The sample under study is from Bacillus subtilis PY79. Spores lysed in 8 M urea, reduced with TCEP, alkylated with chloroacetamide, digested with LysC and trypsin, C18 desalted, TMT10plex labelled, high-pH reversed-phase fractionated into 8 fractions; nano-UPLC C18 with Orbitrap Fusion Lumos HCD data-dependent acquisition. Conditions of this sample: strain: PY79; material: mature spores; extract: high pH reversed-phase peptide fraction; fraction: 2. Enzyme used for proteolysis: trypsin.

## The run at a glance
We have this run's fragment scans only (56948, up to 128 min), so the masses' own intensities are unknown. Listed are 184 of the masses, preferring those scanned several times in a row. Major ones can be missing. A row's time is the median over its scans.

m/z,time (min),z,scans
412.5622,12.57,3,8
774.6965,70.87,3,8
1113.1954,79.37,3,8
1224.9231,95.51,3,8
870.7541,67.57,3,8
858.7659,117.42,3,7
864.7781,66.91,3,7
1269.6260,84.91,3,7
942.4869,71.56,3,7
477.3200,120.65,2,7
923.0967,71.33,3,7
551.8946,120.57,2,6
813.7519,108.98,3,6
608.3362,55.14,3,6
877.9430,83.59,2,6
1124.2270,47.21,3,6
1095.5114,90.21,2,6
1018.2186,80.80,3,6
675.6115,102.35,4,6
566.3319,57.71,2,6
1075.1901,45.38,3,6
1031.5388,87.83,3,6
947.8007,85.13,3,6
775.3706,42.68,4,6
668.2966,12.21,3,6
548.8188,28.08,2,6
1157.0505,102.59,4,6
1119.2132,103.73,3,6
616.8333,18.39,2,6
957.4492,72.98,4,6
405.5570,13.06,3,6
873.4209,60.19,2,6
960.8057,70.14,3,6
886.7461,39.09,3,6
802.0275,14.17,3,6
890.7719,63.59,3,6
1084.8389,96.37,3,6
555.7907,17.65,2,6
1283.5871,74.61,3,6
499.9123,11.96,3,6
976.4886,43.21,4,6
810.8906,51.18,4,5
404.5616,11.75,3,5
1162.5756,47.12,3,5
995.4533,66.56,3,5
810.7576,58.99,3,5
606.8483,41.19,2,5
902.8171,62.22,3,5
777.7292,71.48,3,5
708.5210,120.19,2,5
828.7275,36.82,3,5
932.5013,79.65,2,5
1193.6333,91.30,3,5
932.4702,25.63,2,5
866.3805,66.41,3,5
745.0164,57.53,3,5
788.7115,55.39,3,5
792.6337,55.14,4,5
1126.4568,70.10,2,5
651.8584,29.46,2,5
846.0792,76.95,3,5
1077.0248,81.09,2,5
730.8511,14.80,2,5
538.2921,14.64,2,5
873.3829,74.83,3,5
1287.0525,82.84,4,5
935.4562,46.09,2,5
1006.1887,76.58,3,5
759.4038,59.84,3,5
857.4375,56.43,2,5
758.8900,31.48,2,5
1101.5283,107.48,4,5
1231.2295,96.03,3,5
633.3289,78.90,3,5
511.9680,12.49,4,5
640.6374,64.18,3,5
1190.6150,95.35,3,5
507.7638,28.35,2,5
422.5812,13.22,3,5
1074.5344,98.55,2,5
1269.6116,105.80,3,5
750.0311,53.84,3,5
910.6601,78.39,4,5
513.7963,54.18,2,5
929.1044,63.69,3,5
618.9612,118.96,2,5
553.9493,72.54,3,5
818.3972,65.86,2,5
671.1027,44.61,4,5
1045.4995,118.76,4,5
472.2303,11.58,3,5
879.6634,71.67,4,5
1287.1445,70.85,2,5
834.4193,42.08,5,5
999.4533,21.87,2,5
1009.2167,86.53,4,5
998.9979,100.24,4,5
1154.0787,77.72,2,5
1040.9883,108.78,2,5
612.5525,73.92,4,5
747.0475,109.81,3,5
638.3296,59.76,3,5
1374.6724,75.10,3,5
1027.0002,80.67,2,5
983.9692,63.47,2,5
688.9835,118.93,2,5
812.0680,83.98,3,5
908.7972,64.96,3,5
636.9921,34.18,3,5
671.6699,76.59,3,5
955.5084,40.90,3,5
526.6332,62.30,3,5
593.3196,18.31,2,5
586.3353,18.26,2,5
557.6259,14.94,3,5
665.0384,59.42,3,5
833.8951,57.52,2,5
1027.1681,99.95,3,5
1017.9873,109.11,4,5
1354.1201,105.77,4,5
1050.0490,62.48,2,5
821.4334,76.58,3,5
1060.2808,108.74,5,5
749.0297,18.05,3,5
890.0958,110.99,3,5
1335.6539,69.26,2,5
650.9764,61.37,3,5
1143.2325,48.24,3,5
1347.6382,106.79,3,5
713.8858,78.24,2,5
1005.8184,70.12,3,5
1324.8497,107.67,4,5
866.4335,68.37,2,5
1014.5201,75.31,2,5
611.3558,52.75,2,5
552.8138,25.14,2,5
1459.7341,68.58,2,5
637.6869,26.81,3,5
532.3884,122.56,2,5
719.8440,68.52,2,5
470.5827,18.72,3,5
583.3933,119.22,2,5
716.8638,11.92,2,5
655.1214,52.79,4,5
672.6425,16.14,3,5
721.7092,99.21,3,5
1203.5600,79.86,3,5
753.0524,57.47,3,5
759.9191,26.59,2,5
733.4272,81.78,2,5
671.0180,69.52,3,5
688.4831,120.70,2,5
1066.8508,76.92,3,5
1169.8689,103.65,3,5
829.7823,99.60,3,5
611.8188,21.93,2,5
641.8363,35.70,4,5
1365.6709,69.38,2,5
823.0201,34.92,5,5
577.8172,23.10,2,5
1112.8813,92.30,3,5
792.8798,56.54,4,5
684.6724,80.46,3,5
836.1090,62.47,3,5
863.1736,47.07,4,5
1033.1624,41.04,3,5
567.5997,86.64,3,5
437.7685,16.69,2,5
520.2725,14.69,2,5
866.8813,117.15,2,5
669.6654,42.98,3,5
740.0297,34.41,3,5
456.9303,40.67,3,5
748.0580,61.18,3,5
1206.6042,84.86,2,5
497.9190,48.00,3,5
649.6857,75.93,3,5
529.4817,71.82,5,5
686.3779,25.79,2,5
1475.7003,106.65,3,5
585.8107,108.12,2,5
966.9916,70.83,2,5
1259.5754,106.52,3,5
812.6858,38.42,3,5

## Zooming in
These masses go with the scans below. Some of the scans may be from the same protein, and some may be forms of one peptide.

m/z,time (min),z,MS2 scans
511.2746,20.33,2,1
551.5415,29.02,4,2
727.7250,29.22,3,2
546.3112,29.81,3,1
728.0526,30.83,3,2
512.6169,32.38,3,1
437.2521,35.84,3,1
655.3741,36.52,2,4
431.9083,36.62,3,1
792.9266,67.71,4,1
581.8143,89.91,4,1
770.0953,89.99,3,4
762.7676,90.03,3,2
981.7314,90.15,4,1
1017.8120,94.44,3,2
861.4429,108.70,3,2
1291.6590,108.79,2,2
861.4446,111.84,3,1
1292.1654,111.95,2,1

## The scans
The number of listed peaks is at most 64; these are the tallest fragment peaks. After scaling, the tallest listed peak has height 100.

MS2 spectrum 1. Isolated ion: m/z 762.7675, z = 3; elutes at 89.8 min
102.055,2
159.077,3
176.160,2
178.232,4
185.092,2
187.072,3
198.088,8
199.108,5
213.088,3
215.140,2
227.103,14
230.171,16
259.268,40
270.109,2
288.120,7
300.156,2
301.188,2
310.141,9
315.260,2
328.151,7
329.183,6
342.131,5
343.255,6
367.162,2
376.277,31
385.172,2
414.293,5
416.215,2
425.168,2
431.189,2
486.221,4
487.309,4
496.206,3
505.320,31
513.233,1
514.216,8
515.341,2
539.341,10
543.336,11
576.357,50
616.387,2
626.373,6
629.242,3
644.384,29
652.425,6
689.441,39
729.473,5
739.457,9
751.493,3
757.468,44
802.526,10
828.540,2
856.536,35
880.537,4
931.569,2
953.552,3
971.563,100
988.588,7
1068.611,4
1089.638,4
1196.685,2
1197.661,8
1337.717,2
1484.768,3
Rank 1: [TMT6plex]-LAETLVDPETGEILAEK[TMT6plex]
Confidence: 0.99
Protein: DNA-directed RNA polymerase subunit beta (rpoB, P37870)
Matched peaks: 376.277 = y1, 505.320 = y2, 576.357 = y3, 689.441 = y4, 802.526 = y5, 931.569 = y6, 988.588 = y7, 1089.638 = y8, 343.255 = b1, 414.293 = b2, 543.336 = b3, 644.384 = b4, 757.468 = b5, 856.536 = b6, 971.563 = b7, 1068.611 = b8, 1197.661 = b9, 1484.768 = b12, 487.309 = y2-H2O, 626.373 = b4-H2O, 739.457 = b5-H2O, 953.552 = b7-H2O, 1337.717 = b11-H2O, 315.260 = a1, 515.341 = a3, 616.387 = a4, 729.473 = a5, 828.540 = a6, 159.077 = int(TG), 185.092 = int(DP-CO), 187.072 = int(GE), 199.108 = int(PE-CO), 213.088 = int(DP), 215.140 = int(TL), 227.103 = int(PE), 270.109 = int(ETG-H2O), 288.120 = int(ETG), 300.156 = int(GEI), 310.141 = int(PET-H2O), 328.151 = int(PET), 342.131 = int(DPE), 385.172 = int(PETG), 514.216 = int(PETGE), 102.055 = imm. E, 230.171 = intact tag

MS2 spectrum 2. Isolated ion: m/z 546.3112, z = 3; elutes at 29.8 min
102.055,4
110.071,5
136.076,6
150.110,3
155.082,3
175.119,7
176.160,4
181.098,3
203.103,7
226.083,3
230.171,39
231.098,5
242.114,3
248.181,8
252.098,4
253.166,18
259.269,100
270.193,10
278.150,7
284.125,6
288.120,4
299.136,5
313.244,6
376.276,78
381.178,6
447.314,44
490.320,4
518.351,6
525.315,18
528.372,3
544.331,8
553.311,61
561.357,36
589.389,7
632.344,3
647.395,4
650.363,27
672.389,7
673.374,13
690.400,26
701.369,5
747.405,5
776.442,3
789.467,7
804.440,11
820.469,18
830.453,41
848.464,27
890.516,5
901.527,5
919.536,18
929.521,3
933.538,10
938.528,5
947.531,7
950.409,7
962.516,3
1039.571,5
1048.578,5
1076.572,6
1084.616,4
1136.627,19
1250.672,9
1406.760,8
Rank 1: LRPGEPPTVENAK[TMT6plex]
Confidence: 0.99
Protein: DNA-directed RNA polymerase subunit beta (rpoB, P37870)
Matched peaks: 376.276 = y1, 447.314 = y2, 561.357 = y3, 690.400 = y4, 789.467 = y5, 890.516 = y6, 1084.616 = y8, 270.193 = b2, 553.311 = b5, 650.363 = b6, 848.464 = b8, 947.531 = b9, 1076.572 = b10, 544.331 = y3-NH3, 672.389 = y4-H2O, 673.374 = y4-NH3, 253.166 = b2-NH3, 175.119 = b3-H2O(2+), 830.453 = b8-H2O, 929.521 = b9-H2O, 525.315 = a5, 820.469 = a8, 919.536 = a9, 1048.578 = a10, 155.082 = int(PG), 284.125 = int(PGE), 381.178 = int(PGEP), 102.055 = imm. E, 230.171 = intact tag

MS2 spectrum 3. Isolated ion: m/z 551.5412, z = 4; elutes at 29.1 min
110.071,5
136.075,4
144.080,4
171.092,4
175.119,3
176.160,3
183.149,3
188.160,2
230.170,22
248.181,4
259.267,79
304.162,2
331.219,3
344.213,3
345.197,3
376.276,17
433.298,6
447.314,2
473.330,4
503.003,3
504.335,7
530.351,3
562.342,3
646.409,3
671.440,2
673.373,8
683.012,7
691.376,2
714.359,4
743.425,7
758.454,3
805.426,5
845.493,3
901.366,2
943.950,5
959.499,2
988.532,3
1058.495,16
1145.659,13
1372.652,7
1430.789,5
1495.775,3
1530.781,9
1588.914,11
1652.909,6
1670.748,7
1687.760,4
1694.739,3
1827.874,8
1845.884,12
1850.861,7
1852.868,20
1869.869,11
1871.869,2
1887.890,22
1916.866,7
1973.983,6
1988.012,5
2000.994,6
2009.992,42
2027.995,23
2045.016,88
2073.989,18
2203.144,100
Rank 1: [TMT6plex]-NTLDK[TMT6plex]DNTENSDK[TMT6plex] + a sodium ion in place of a proton (+21.982 Da) (site open)
Confidence: 0.30
Protein: DNA-directed RNA polymerase subunit beta (rpoB, P37870), if the peptide is right
Matched peaks: 376.276 = y1, 1058.495 = y7, 1530.781 = y9, 344.213 = b1, 673.373 = b4, 1145.659 = b6, 1827.874 = b12, 530.351 = a3, 2203.144 = precursor, 230.170 = intact tag

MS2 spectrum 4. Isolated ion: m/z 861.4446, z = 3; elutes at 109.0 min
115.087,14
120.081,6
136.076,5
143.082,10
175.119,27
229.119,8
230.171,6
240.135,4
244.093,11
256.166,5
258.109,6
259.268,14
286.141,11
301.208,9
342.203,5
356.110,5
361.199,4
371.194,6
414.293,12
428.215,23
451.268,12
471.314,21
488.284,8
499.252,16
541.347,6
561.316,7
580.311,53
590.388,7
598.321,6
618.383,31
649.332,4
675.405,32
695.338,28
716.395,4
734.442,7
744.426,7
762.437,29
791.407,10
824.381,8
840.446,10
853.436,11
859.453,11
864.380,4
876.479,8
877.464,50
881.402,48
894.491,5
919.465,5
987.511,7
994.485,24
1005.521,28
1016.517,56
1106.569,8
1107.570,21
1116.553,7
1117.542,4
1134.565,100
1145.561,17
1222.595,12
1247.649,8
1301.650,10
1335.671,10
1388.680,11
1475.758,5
Rank 1: [TMT6plex]-ALGFGSDQEILDLIGEN[Deamidated]EYLR
Confidence: 0.99
Protein: DNA-directed RNA polymerase subunit beta (rpoB, P37870)
Matched peaks: 175.119 = y1, 451.268 = y3, 580.311 = y4, 695.338 = y5, 824.381 = y6, 881.402 = y7, 994.485 = y8, 1107.570 = y9, 1222.595 = y10, 1335.671 = y11, 853.436 = y14(2+), 301.208 = b1, 414.293 = b2, 471.314 = b3, 618.383 = b4, 675.405 = b5, 762.437 = b6, 877.464 = b7, 1005.521 = b8, 1134.565 = b9, 1247.649 = b10, 1475.758 = b12, 864.380 = y7-NH3, 744.426 = b6-H2O, 859.453 = b7-H2O, 987.511 = b8-H2O, 1116.553 = b9-H2O, 1117.542 = b9-NH3, 590.388 = a4, 734.442 = a6, 1106.569 = a9, 229.119 = int(LD), 244.093 = int(DQ), 258.109 = int(QE), 342.203 = int(ILD), 371.194 = int(QEI), 120.081 = imm. F, 136.076 = imm. Y, 230.171 = intact tag

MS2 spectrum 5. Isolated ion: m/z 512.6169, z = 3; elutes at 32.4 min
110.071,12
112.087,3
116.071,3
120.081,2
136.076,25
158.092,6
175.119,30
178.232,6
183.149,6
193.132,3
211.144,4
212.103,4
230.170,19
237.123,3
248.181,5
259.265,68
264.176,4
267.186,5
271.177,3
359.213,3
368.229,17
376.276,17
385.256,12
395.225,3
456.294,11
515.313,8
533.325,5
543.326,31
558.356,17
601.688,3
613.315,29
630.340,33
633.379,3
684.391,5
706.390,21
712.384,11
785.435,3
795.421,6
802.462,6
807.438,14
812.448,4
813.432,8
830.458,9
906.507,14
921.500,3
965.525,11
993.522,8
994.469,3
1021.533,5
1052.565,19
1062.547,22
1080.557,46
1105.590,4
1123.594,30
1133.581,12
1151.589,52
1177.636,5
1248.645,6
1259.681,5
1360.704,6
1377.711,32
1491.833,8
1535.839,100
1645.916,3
Rank 1: [TMT6plex]-ERDVTYSAPLR
Confidence: 0.99
Protein: DNA-directed RNA polymerase subunit beta (rpoB, P37870)
Matched peaks: 175.119 = y1, 385.256 = y3, 193.132 = y3(2+), 456.294 = y4, 543.326 = y5, 706.390 = y6, 807.438 = y7, 906.507 = y8, 1021.533 = y9, 1177.636 = y10, 359.213 = b1, 515.313 = b2, 630.340 = b3, 830.458 = b5, 993.522 = b6, 1080.557 = b7, 1151.589 = b8, 1248.645 = b9, 158.092 = y1-NH3, 271.177 = y2-NH3, 368.229 = y3-NH3, 613.315 = b3-NH3, 712.384 = b4-NH3, 812.448 = b5-H2O, 813.432 = b5-NH3, 1062.547 = b7-H2O, 1133.581 = b8-H2O, 802.462 = a5, 965.525 = a6, 1052.565 = a7, 1123.594 = a8, 1535.839 = precursor, 183.149 = int(PL-CO), 211.144 = int(PL), 112.087 = imm. R-NH3, 136.076 = imm. Y, 230.170 = intact tag

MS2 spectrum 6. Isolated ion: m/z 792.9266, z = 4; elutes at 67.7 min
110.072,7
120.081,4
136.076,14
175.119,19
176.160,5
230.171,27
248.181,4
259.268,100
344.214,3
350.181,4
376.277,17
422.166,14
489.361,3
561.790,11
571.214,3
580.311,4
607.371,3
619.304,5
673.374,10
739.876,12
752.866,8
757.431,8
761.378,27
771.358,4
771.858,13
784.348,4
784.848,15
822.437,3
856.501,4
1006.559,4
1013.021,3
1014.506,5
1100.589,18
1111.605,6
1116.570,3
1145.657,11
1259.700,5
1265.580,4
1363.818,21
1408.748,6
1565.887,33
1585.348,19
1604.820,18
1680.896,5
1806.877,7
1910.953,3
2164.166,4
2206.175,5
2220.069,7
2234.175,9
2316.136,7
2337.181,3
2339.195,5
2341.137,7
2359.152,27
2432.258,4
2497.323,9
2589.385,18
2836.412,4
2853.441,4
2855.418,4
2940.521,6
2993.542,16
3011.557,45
Rank 1: [TMT6plex]-NTLDK[TMT6plex]DNTENSDK[TMT6plex]ALLEIYER
Confidence: 0.99
Protein: DNA-directed RNA polymerase subunit beta (rpoB, P37870)
Matched peaks: 175.119 = y1, 580.311 = y4, 822.437 = y6, 1006.559 = y8, 1363.818 = y9, 1565.887 = y11, 344.214 = b1, 673.374 = b4, 1145.657 = b6, 1259.700 = b7, 2234.175 = b14, 2589.385 = b17, 136.076 = imm. Y, 230.171 = intact tag

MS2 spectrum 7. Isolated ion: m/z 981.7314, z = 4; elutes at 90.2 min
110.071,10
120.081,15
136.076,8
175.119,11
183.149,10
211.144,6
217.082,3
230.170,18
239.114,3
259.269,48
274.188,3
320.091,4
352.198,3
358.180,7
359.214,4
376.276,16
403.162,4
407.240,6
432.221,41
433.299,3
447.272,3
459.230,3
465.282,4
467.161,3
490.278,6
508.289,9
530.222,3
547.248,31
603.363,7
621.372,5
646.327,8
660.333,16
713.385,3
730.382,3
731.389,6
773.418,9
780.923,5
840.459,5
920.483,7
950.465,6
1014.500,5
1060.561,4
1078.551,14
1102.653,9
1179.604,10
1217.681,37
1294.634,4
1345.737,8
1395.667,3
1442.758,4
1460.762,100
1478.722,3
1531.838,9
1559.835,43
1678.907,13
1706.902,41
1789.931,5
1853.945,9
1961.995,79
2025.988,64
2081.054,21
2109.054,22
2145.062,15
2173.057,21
Rank 1: [TMT6plex]-ETGEVK[TMT6plex]DQDVFM[Oxidation]GDFPIM[Oxidation]TDTGTFIINGAER
Confidence: 0.90
Protein: DNA-directed RNA polymerase subunit beta (rpoB, P37870)
Matched peaks: 175.119 = y1, 432.221 = y4, 359.214 = b1, 646.327 = b4, 1102.653 = b6, 1217.681 = b7, 1345.737 = b8, 1460.762 = b9, 1559.835 = b10, 1706.902 = b11, 1853.945 = b12, 2025.988 = b14, 2173.057 = b15, 1442.758 = b9-H2O, 1789.931 = b12-CH4SO, 1961.995 = b14-CH4SO, 2109.054 = b15-CH4SO, 1531.838 = a10, 1678.907 = a11, 2145.062 = a15, 183.149 = int(PI-CO), 211.144 = int(PI), 217.082 = int(TD), 320.091 = int(M[Oxidation]GD), 358.180 = int(PIM[Oxidation]), 459.230 = int(PIM[Oxidation]T), 467.161 = int(FM[Oxidation]GD), 120.081 = imm. F, 230.170 = intact tag

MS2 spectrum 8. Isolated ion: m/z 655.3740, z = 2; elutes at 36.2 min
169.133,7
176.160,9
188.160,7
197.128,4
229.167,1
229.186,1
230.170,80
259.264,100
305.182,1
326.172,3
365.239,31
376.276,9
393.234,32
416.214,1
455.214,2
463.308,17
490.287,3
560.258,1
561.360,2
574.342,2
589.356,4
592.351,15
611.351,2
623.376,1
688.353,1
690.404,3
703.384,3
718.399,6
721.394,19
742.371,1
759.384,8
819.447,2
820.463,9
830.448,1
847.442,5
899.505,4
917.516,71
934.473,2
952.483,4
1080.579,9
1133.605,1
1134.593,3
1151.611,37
Rank 1: [TMT6plex]-YPVEESK[TMT6plex]
Confidence: 0.99
Protein: DNA-directed RNA polymerase subunit beta (rpoB, P37870)
Matched peaks: 376.276 = y1, 463.308 = y2, 592.351 = y3, 721.394 = y4, 820.463 = y5, 917.516 = y6, 393.234 = b1, 490.287 = b2, 589.356 = b3, 718.399 = b4, 847.442 = b5, 934.473 = b6, 574.342 = y3-H2O, 703.384 = y4-H2O, 899.505 = y6-H2O, 365.239 = a1, 561.360 = a3, 690.404 = a4, 819.447 = a5, 169.133 = int(PV-CO), 197.128 = int(PV), 326.172 = int(PVE), 455.214 = int(PVEE), 230.170 = intact tag

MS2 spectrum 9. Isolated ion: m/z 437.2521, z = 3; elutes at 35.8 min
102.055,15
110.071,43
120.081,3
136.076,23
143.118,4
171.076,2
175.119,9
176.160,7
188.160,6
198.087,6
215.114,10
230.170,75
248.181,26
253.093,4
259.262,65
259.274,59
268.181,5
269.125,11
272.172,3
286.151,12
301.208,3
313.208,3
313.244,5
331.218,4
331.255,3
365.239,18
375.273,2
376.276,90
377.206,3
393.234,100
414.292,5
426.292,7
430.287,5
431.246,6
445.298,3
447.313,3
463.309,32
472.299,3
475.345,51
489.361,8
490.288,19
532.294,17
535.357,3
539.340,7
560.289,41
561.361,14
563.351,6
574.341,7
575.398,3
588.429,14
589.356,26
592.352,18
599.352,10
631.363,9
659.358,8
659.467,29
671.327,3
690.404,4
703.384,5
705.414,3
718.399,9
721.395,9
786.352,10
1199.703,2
The same neutral mass as scan 8, in a different charge state and at about the same time. The peaks in common include that scan's b1, b2, b3, b4, y1, y2, y3 and y4.
Rank 1: [TMT6plex]-YPVEESK[TMT6plex]
Confidence: 0.99
Protein: DNA-directed RNA polymerase subunit beta (rpoB, P37870)
Matched peaks: 376.276 = y1, 463.309 = y2, 592.352 = y3, 721.395 = y4, 393.234 = b1, 490.288 = b2, 589.356 = b3, 718.399 = b4, 445.298 = y2-H2O, 574.341 = y3-H2O, 703.384 = y4-H2O, 365.239 = a1, 561.361 = a3, 690.404 = a4, 431.246 = precursor-H2O(3+), 102.055 = imm. E, 136.076 = imm. Y, 230.170 = intact tag

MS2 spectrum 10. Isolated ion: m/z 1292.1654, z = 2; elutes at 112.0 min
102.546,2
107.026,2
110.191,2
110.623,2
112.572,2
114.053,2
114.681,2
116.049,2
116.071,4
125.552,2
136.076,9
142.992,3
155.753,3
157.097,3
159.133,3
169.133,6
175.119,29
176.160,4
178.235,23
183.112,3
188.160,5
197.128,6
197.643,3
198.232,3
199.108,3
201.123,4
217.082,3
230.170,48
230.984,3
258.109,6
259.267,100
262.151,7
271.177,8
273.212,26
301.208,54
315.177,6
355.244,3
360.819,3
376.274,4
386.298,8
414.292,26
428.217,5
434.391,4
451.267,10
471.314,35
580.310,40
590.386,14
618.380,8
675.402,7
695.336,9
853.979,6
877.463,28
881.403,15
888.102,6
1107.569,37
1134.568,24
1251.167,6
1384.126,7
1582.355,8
Rank 1: [TMT6plex]-ALGFGSDQEILDLIGEN[Deamidated]EYLR as its M+1 isotope
Confidence: 0.90
Protein: DNA-directed RNA polymerase subunit beta (rpoB, P37870)
Matched peaks: 175.119 = y1, 451.267 = y3, 580.310 = y4, 695.336 = y5, 881.403 = y7, 1107.569 = y9, 301.208 = b1, 414.292 = b2, 471.314 = b3, 618.380 = b4, 675.402 = b5, 877.463 = b7, 1134.568 = b9, 271.177 = y2-NH3, 273.212 = a1, 386.298 = a2, 590.386 = a4, 258.109 = int(QE), 136.076 = imm. Y, 230.170 = intact tag

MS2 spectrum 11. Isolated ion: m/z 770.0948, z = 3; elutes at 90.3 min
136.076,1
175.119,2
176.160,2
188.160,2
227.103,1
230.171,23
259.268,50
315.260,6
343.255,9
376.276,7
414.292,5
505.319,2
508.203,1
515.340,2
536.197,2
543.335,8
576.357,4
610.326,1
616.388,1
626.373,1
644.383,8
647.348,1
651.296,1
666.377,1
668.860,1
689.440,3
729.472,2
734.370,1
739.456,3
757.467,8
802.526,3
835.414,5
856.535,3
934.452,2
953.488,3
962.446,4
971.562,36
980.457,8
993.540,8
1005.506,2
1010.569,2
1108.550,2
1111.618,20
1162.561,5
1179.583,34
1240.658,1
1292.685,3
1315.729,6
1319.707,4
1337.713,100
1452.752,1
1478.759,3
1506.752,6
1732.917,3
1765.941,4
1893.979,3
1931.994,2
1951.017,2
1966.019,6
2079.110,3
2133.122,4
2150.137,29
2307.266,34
Compared with scan 1, the neutral mass is about 21.98 Da heavier. Shared peaks include that scan's b5, b6, b7, y1, y2, y3, y4 and y5. Moved by the same mass: that scan's b12 to 1506.752, y7 to 1010.569, y8 to 1111.618.
Rank 1: [TMT6plex]-LAETLVDPETGEILAEK[TMT6plex], carrying a sodium ion in place of a proton (+21.982 Da) at an undetermined site
Confidence: 0.90
Protein: DNA-directed RNA polymerase subunit beta (rpoB, P37870)
Matched peaks: 376.276 = y1, 505.319 = y2, 576.357 = y3, 689.440 = y4, 802.526 = y5, 1010.569 = y7, 1111.618 = y8, 1240.658 = y9, 1337.713 = y10, 1452.752 = y11, 1765.941 = y14, 1966.019 = y16, 343.255 = b1, 414.292 = b2, 543.335 = b3, 644.383 = b4, 757.467 = b5, 856.535 = b6, 971.562 = b7, 1506.752 = b12, 1732.917 = b14, 993.540 = y7-NH3, 1319.707 = y10-H2O, 626.373 = b4-H2O, 739.456 = b5-H2O, 315.260 = a1, 515.340 = a3, 616.388 = a4, 729.472 = a5, 1478.759 = a12, 227.103 = int(PE), 536.197 = int(PETGE[Cation:Na]), 230.171 = intact tag

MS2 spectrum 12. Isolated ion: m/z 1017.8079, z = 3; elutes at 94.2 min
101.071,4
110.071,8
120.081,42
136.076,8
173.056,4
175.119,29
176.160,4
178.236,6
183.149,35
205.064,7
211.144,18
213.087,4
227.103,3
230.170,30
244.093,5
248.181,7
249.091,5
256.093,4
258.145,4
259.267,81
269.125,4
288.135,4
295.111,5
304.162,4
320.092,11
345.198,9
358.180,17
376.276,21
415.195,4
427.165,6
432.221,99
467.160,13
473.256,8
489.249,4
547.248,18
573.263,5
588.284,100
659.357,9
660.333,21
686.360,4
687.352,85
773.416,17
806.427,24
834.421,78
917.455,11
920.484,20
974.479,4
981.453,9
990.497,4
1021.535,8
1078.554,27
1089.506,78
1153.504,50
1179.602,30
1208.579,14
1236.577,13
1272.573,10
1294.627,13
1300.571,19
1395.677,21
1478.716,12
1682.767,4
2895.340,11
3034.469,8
Against scan 7, the neutral mass is about 872.49 Da lighter. Recurring here: that scan's y1 and y4. Moved by the same mass: scan 7's b10 to 687.352 (b4 here), b11 to 834.421 (b5 here), b12 to 981.453 (b6 here), b14 to 1153.504 (b8 here), b15 to 1300.571 (b9 here).
Rank 1: [TMT6plex]-DQDVFM[Oxidation]GDFPIM[Oxidation]TDTGTFIINGAER
Confidence: 0.90
Protein: DNA-directed RNA polymerase subunit beta (rpoB, P37870)
Matched peaks: 175.119 = y1, 304.162 = y2, 432.221 = y4, 345.198 = b1, 473.256 = b2, 588.284 = b3, 687.352 = b4, 834.421 = b5, 981.453 = b6, 1153.504 = b8, 1300.571 = b9, 415.195 = y4-NH3, 917.455 = b6-CH4SO, 974.479 = b7-CH4SO, 1089.506 = b8-CH4SO, 1236.577 = b9-CH4SO, 659.357 = a4, 806.427 = a5, 1272.573 = a9, 173.056 = int(GD), 183.149 = int(PI-CO), 205.064 = int(M[Oxidation]G), 211.144 = int(PI), 244.093 = int(QD), 249.091 = int(M[Oxidation]T), 295.111 = int(FM[Oxidation]), 320.092 = int(M[Oxidation]GD), 358.180 = int(PIM[Oxidation]), 467.160 = int(FM[Oxidation]GD), 101.071 = imm. Q, 120.081 = imm. F, 230.170 = intact tag

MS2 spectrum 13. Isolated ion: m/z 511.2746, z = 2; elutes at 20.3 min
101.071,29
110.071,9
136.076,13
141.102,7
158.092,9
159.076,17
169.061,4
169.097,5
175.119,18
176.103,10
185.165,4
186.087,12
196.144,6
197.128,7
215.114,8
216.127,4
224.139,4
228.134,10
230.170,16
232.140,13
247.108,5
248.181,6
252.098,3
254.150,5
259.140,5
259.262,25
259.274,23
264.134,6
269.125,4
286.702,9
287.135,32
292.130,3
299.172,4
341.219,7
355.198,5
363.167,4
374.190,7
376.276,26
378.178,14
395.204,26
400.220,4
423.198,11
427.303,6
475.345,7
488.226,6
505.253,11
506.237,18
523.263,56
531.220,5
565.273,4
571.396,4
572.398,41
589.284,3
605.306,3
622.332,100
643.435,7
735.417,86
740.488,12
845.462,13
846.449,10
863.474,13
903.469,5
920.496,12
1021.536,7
Rank 1: TGQLVQYGR
Confidence: 0.99
Protein: DNA-directed RNA polymerase subunit beta (rpoB, P37870)
Matched peaks: 175.119 = y1, 232.140 = y2, 395.204 = y3, 523.263 = y4, 622.332 = y5, 735.417 = y6, 863.474 = y7, 920.496 = y8, 159.076 = b2, 287.135 = b3, 400.220 = b4, 158.092 = y1-NH3, 215.114 = y2-NH3, 378.178 = y3-NH3, 505.253 = y4-H2O, 506.237 = y4-NH3, 605.306 = y5-NH3, 846.449 = y7-NH3, 903.469 = y8-NH3, 269.125 = b3-H2O, 259.140 = a3, 186.087 = int(GQ), 228.134 = int(VQ), 264.134 = int(QY-CO), 292.130 = int(QY), 299.172 = int(GQL), 341.219 = int(QLV), 101.071 = imm. Q, 136.076 = imm. Y

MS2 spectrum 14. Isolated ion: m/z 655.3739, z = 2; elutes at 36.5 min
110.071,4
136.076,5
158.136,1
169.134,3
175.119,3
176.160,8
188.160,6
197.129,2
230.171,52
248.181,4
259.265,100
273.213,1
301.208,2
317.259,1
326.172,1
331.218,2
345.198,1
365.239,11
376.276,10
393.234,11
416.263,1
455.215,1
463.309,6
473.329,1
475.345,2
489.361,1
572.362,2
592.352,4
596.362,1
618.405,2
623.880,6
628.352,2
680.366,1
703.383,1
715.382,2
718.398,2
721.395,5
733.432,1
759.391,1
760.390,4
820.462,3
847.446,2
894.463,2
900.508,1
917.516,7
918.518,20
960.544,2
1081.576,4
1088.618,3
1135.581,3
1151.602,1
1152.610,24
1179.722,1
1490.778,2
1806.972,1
Same precursor as scan 8 and at about the same time. Recurring here: scan 8's b4, b5, y1, y2, y3, y4, y5 and y6.
Rank 1: [TMT6plex]-YPVEESK[TMT6plex]
Confidence: 0.99
Protein: DNA-directed RNA polymerase subunit beta (rpoB, P37870)
Matched peaks: 376.276 = y1, 463.309 = y2, 592.352 = y3, 721.395 = y4, 820.462 = y5, 917.516 = y6, 393.234 = b1, 718.398 = b4, 847.446 = b5, 703.383 = y4-H2O, 365.239 = a1, 136.076 = imm. Y, 230.171 = intact tag

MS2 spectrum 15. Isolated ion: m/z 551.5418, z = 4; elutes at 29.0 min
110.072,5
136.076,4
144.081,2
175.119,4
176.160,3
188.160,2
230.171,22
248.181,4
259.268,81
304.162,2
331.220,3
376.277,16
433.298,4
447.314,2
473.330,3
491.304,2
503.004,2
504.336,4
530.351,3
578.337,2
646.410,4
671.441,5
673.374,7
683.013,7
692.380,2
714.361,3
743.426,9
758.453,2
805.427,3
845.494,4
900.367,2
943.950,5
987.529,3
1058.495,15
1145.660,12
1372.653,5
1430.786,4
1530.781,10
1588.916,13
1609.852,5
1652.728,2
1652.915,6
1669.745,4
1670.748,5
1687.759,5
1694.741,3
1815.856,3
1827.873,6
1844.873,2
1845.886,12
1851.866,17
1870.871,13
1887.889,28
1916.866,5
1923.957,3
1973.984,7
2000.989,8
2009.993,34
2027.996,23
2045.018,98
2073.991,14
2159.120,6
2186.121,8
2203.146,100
Rank 1: [TMT6plex]-NTLDK[TMT6plex]DNTENSDK[TMT6plex] plus a sodium ion in place of a proton (+21.982 Da), site not determined
Confidence: 0.40
Protein: DNA-directed RNA polymerase subunit beta (rpoB, P37870), if the peptide is right
Matched peaks: 376.277 = y1, 491.304 = y2, 578.337 = y3, 692.380 = y4, 1058.495 = y7, 1530.781 = y9, 673.374 = b4, 1145.660 = b6, 1827.873 = b12, 530.351 = a3, 2203.146 = precursor, 230.171 = intact tag

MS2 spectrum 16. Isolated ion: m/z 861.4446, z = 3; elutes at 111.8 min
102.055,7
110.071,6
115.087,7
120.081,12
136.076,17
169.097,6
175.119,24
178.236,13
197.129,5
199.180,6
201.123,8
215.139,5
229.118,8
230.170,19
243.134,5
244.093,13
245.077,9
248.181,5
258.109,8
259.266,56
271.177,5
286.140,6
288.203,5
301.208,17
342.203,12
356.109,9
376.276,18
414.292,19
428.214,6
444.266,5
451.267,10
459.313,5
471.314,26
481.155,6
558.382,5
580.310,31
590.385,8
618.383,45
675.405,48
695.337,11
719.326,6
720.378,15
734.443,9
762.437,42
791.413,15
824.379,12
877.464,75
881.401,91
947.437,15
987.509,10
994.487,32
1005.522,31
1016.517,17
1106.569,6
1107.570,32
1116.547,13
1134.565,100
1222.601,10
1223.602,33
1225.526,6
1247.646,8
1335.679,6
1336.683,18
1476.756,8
Same precursor as scan 4, but 3 min later. Recurring here: scan 4's y4, y5, y6, y7, y8, y9, y10 and y11.
Rank 1: [TMT6plex]-ALGFGSDQEILDLIGEN[Deamidated]EYLR
Confidence: 0.99
Protein: DNA-directed RNA polymerase subunit beta (rpoB, P37870)
Matched peaks: 175.119 = y1, 288.203 = y2, 451.267 = y3, 580.310 = y4, 695.337 = y5, 824.379 = y6, 881.401 = y7, 994.487 = y8, 1107.570 = y9, 1222.601 = y10, 1335.679 = y11, 301.208 = b1, 414.292 = b2, 471.314 = b3, 618.383 = b4, 675.405 = b5, 762.437 = b6, 877.464 = b7, 1005.522 = b8, 1134.565 = b9, 1247.646 = b10, 271.177 = y2-NH3, 987.509 = b8-H2O, 1116.547 = b9-H2O, 590.385 = a4, 734.443 = a6, 1106.569 = a9, 201.123 = int(LD-CO), 215.139 = int(EI-CO), 229.118 = int(LD), 243.134 = int(EI), 244.093 = int(DQ), 245.077 = int(EN[Deamidated]), 258.109 = int(QE), 342.203 = int(ILD), 102.055 = imm. E, 120.081 = imm. F, 136.076 = imm. Y, 230.170 = intact tag

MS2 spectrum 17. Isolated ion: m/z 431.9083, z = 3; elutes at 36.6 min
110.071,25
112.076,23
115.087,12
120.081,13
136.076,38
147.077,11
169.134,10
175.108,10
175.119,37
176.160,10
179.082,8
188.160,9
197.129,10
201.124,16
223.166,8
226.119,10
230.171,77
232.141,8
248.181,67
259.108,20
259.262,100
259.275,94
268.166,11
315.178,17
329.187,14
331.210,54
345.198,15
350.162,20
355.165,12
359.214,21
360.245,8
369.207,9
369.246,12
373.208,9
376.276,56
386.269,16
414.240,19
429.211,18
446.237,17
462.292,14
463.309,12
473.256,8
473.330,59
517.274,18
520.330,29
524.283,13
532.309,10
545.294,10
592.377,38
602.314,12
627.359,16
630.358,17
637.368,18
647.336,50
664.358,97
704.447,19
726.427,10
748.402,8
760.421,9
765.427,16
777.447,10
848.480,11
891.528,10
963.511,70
Rank 1: [TMT6plex]-RYDLAN[Deamidated]VGR
Confidence: 0.99
Protein: DNA-directed RNA polymerase subunit beta (rpoB, P37870)
Matched peaks: 175.119 = y1, 232.141 = y2, 331.210 = y3, 446.237 = y4, 517.274 = y5, 630.358 = y6, 386.269 = b1, 664.358 = b3, 777.447 = b4, 848.480 = b5, 963.511 = b6, 429.211 = y4-NH3, 532.309 = b2-NH3, 647.336 = b3-NH3, 760.421 = b4-NH3, 473.256 = b6-H2O(2+), 136.076 = imm. Y, 230.171 = intact tag

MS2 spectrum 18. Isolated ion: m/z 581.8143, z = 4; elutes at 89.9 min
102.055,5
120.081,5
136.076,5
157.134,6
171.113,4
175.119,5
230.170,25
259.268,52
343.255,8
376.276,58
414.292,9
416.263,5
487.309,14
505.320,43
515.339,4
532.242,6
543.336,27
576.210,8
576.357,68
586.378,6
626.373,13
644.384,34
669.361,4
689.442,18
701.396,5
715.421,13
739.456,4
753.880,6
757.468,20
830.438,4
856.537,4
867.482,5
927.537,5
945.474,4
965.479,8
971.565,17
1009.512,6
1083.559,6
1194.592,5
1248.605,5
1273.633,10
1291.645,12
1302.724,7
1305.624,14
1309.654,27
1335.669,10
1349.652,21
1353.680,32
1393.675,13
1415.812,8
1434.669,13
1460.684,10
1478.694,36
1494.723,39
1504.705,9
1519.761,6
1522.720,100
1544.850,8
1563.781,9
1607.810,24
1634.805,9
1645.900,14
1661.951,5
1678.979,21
Against scan 1, this peptide measures about 37.95 Da heavier. Recurring here: scan 1's b4, b5, b6, b7, y1, y2, y3 and y4. Moved by the same mass: that scan's b12 to 1522.720.
Rank 1: [TMT6plex]-LAETLVDPETGEILAEK[TMT6plex] plus a calcium ion in place of two protons (+37.947 Da), site not determined
Confidence: 0.90
Protein: DNA-directed RNA polymerase subunit beta (rpoB, P37870)
Matched peaks: 376.276 = y1, 505.320 = y2, 576.357 = y3, 689.442 = y4, 1353.680 = y10, 343.255 = b1, 414.292 = b2, 543.336 = b3, 644.384 = b4, 757.468 = b5, 856.537 = b6, 971.565 = b7, 1393.675 = b11, 1522.720 = b12, 487.309 = y2-H2O, 1335.669 = y10-H2O, 626.373 = b4-H2O, 739.456 = b5-H2O, 1504.705 = b12-H2O, 515.339 = a3, 1494.723 = a12, 102.055 = imm. E, 230.170 = intact tag

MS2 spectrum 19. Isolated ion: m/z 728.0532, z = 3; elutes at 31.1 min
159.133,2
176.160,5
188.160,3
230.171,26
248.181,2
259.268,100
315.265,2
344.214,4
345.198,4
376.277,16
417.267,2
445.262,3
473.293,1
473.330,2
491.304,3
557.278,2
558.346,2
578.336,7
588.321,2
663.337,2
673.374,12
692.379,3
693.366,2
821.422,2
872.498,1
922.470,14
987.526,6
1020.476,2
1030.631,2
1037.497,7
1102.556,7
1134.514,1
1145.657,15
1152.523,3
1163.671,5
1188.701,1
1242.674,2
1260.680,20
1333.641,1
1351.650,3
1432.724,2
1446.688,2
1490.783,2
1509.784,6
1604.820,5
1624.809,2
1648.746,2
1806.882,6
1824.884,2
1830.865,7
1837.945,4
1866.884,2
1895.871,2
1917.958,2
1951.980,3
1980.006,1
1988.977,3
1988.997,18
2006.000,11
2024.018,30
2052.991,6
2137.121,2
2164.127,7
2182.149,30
Relative to scan 6, this peptide measures about 986.54 Da lighter. Recurring here: scan 6's b1, b4 and b6.
Rank 1: [TMT6plex]-NTLDK[TMT6plex]DN[Deamidated]TENSDK[TMT6plex]
Confidence: 0.99
Protein: DNA-directed RNA polymerase subunit beta (rpoB, P37870)
Matched peaks: 376.277 = y1, 491.304 = y2, 578.336 = y3, 692.379 = y4, 821.422 = y5, 922.470 = y6, 1037.497 = y7, 1152.523 = y8, 1509.784 = y9, 1624.809 = y10, 344.214 = b1, 445.262 = b2, 558.346 = b3, 673.374 = b4, 1030.631 = b5, 1145.657 = b6, 1260.680 = b7, 1490.783 = b9, 1604.820 = b10, 1806.882 = b12, 473.293 = y2-H2O, 1020.476 = y7-NH3, 1134.514 = y8-H2O, 1242.674 = b7-H2O, 417.267 = a2, 2182.149 = precursor, 588.321 = int(DK[TMT6plex]D), 230.171 = intact tag

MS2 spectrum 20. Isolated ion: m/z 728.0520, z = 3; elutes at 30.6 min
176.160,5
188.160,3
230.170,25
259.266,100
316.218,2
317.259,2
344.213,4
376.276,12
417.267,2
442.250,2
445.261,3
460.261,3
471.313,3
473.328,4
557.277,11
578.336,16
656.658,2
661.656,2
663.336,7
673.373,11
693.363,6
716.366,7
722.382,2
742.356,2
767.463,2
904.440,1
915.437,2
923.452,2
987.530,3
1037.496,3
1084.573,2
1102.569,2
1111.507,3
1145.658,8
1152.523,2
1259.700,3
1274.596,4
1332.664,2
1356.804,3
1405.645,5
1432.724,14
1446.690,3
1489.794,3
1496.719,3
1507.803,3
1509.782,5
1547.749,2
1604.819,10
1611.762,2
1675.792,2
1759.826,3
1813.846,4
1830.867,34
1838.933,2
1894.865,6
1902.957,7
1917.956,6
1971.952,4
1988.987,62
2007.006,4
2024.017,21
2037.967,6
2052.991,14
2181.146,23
Same precursor as scan 19. A modification may sit on another residue here, which would move the fragments between the two sites. The peaks in common include scan 19's b4, b6, b10, y1, y3, y7, y8 and y9.
Rank 1: [TMT6plex]-NTLDK[TMT6plex]DNTEN[Deamidated]SDK[TMT6plex]
Confidence: 0.99
Protein: DNA-directed RNA polymerase subunit beta (rpoB, P37870)
Matched peaks: 376.276 = y1, 578.336 = y3, 693.363 = y4, 923.452 = y6, 1037.496 = y7, 1152.523 = y8, 1509.782 = y9, 1838.933 = y12, 344.213 = b1, 445.261 = b2, 673.373 = b4, 1145.658 = b6, 1259.700 = b7, 1489.794 = b9, 1604.819 = b10, 316.218 = a1, 417.267 = a2, 722.382 = precursor-NH3(3+), 230.170 = intact tag

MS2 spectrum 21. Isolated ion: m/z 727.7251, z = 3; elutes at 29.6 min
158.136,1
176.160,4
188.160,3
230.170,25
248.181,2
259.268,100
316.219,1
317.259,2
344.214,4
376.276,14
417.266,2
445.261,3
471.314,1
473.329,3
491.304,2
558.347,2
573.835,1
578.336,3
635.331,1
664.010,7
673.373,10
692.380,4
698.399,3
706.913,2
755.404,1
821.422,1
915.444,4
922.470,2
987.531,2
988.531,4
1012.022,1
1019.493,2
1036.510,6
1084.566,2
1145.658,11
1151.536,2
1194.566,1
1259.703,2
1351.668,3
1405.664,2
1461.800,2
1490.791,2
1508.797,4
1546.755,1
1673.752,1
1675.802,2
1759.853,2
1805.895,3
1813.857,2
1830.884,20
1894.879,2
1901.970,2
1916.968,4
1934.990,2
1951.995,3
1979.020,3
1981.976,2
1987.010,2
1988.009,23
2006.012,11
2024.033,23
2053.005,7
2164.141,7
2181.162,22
Against scan 20, this peptide measures about 0.98 Da lighter. Recurring here: that scan's b1, b2, b4, b6, b7, y1 and y3. Shifted by that mass: scan 20's y4 to 692.380, y6 to 922.470, y7 to 1036.510, y8 to 1151.536, y9 to 1508.797.
Rank 1: [TMT6plex]-NTLDK[TMT6plex]DNTENSDK[TMT6plex]
Confidence: 0.99
Protein: DNA-directed RNA polymerase subunit beta (rpoB, P37870)
Matched peaks: 376.276 = y1, 491.304 = y2, 578.336 = y3, 692.380 = y4, 821.422 = y5, 922.470 = y6, 1036.510 = y7, 1151.536 = y8, 1508.797 = y9, 344.214 = b1, 445.261 = b2, 558.347 = b3, 673.373 = b4, 1145.658 = b6, 1259.703 = b7, 1805.895 = b12, 1019.493 = y7-NH3, 1490.791 = y9-H2O, 316.219 = a1, 417.266 = a2, 2181.162 = precursor, 230.170 = intact tag

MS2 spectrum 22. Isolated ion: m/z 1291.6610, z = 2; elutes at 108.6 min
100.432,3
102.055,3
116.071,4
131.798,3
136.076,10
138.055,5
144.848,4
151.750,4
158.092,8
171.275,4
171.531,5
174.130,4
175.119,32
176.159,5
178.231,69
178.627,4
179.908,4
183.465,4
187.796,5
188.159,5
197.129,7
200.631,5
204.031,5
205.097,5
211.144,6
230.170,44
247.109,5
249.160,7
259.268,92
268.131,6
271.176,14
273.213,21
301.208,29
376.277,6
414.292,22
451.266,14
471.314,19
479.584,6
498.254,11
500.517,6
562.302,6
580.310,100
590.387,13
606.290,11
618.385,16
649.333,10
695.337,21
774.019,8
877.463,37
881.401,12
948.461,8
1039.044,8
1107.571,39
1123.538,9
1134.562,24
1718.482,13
The same neutral mass as scan 4, at another charge and at about the same time. The peaks in common include scan 4's b7, b9, y1, y3, y4, y5, y7 and y9.
Rank 1: [TMT6plex]-ALGFGSDQEILDLIGEN[Deamidated]EYLR
Confidence: 0.99
Protein: DNA-directed RNA polymerase subunit beta (rpoB, P37870)
Matched peaks: 175.119 = y1, 451.266 = y3, 580.310 = y4, 695.337 = y5, 881.401 = y7, 1107.571 = y9, 301.208 = b1, 414.292 = b2, 471.314 = b3, 618.385 = b4, 877.463 = b7, 1134.562 = b9, 158.092 = y1-NH3, 271.176 = y2-NH3, 562.302 = y4-H2O, 273.213 = a1, 590.387 = a4, 205.097 = int(GF), 102.055 = imm. E, 136.076 = imm. Y, 230.170 = intact tag

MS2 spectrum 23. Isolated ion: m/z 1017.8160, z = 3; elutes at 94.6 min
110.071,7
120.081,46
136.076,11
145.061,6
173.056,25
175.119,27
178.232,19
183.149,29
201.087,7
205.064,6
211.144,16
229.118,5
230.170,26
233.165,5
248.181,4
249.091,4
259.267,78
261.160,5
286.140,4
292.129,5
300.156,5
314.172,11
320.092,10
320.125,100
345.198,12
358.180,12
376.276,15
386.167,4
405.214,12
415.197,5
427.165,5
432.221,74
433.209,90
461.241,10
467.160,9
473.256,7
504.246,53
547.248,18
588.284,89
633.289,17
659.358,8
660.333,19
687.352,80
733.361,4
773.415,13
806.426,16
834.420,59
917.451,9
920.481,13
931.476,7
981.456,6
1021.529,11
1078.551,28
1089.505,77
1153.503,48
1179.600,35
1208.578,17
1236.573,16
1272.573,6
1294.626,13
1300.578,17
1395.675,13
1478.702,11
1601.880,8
Same precursor as scan 12 and at about the same time. The peaks in common include scan 12's b3, b4, b5, b6, b8, b9, y1 and y4.
Rank 1: [TMT6plex]-DQDVFM[Oxidation]GDFPIM[Oxidation]TDTGTFIINGAER
Confidence: 0.90
Protein: DNA-directed RNA polymerase subunit beta (rpoB, P37870)
Matched peaks: 175.119 = y1, 432.221 = y4, 345.198 = b1, 473.256 = b2, 588.284 = b3, 687.352 = b4, 834.420 = b5, 981.456 = b6, 1153.503 = b8, 1300.578 = b9, 415.197 = y4-NH3, 917.451 = b6-CH4SO, 1089.505 = b8-CH4SO, 1236.573 = b9-CH4SO, 659.358 = a4, 806.426 = a5, 1272.573 = a9, 320.092 = int(M[Oxidation]GD), 320.125 = int(GDF), 358.180 = int(PIM[Oxidation]), 467.160 = int(FM[Oxidation]GD), 120.081 = imm. F, 230.170 = intact tag

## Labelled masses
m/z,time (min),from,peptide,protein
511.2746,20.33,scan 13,TGQLVQYGR,rpoB
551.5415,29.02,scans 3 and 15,[TMT6plex]-NTLDK[TMT6plex]DNTENSDK[TMT6plex] with a sodium ion in place of a proton (+21.982 Da); the site is not settled (only a guess),"rpoB, if the peptide is right"
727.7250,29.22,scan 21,[TMT6plex]-NTLDK[TMT6plex]DNTENSDK[TMT6plex],rpoB
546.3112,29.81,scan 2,LRPGEPPTVENAK[TMT6plex],rpoB
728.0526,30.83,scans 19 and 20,[TMT6plex]-NTLDK[TMT6plex]DNTEN[Deamidated]SDK[TMT6plex],rpoB
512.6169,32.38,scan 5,[TMT6plex]-ERDVTYSAPLR,rpoB
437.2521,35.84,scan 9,[TMT6plex]-YPVEESK[TMT6plex],rpoB
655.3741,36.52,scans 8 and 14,[TMT6plex]-YPVEESK[TMT6plex],rpoB
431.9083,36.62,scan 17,[TMT6plex]-RYDLAN[Deamidated]VGR,rpoB
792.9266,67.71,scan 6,[TMT6plex]-NTLDK[TMT6plex]DNTENSDK[TMT6plex]ALLEIYER,rpoB
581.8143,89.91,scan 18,"[TMT6plex]-LAETLVDPETGEILAEK[TMT6plex] plus a calcium ion in place of two protons (+37.947 Da), site not determined",rpoB
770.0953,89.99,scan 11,[TMT6plex]-LAETLVDPETGEILAEK[TMT6plex] with a sodium ion in place of a proton (+21.982 Da) (unlocalised),rpoB
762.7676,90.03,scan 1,[TMT6plex]-LAETLVDPETGEILAEK[TMT6plex],rpoB
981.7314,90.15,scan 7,[TMT6plex]-ETGEVK[TMT6plex]DQDVFM[Oxidation]GDFPIM[Oxidation]TDTGTFIINGAER,rpoB
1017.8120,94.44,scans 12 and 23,[TMT6plex]-DQDVFM[Oxidation]GDFPIM[Oxidation]TDTGTFIINGAER,rpoB
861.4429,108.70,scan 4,[TMT6plex]-ALGFGSDQEILDLIGEN[Deamidated]EYLR,rpoB
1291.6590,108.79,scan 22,[TMT6plex]-ALGFGSDQEILDLIGEN[Deamidated]EYLR,rpoB
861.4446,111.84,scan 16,[TMT6plex]-ALGFGSDQEILDLIGEN[Deamidated]EYLR,rpoB
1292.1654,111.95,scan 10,[TMT6plex]-ALGFGSDQEILDLIGEN[Deamidated]EYLR as its M+1 isotope,rpoB

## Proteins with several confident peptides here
- Scans 1, 2, 4, 5, 6, 7, 8, 9, 10, 11, 12, 13, 14, 16, 17, 18, 19, 20, 21, 22 and 23: 11 peptides of DNA-directed RNA polymerase subunit beta (rpoB, P37870). These scans cover residues 2-10, 76-93, 102-132, 198-252, 264-272 and 290-306 of its 1193 residues. Scans 3 and 15 may belong here too.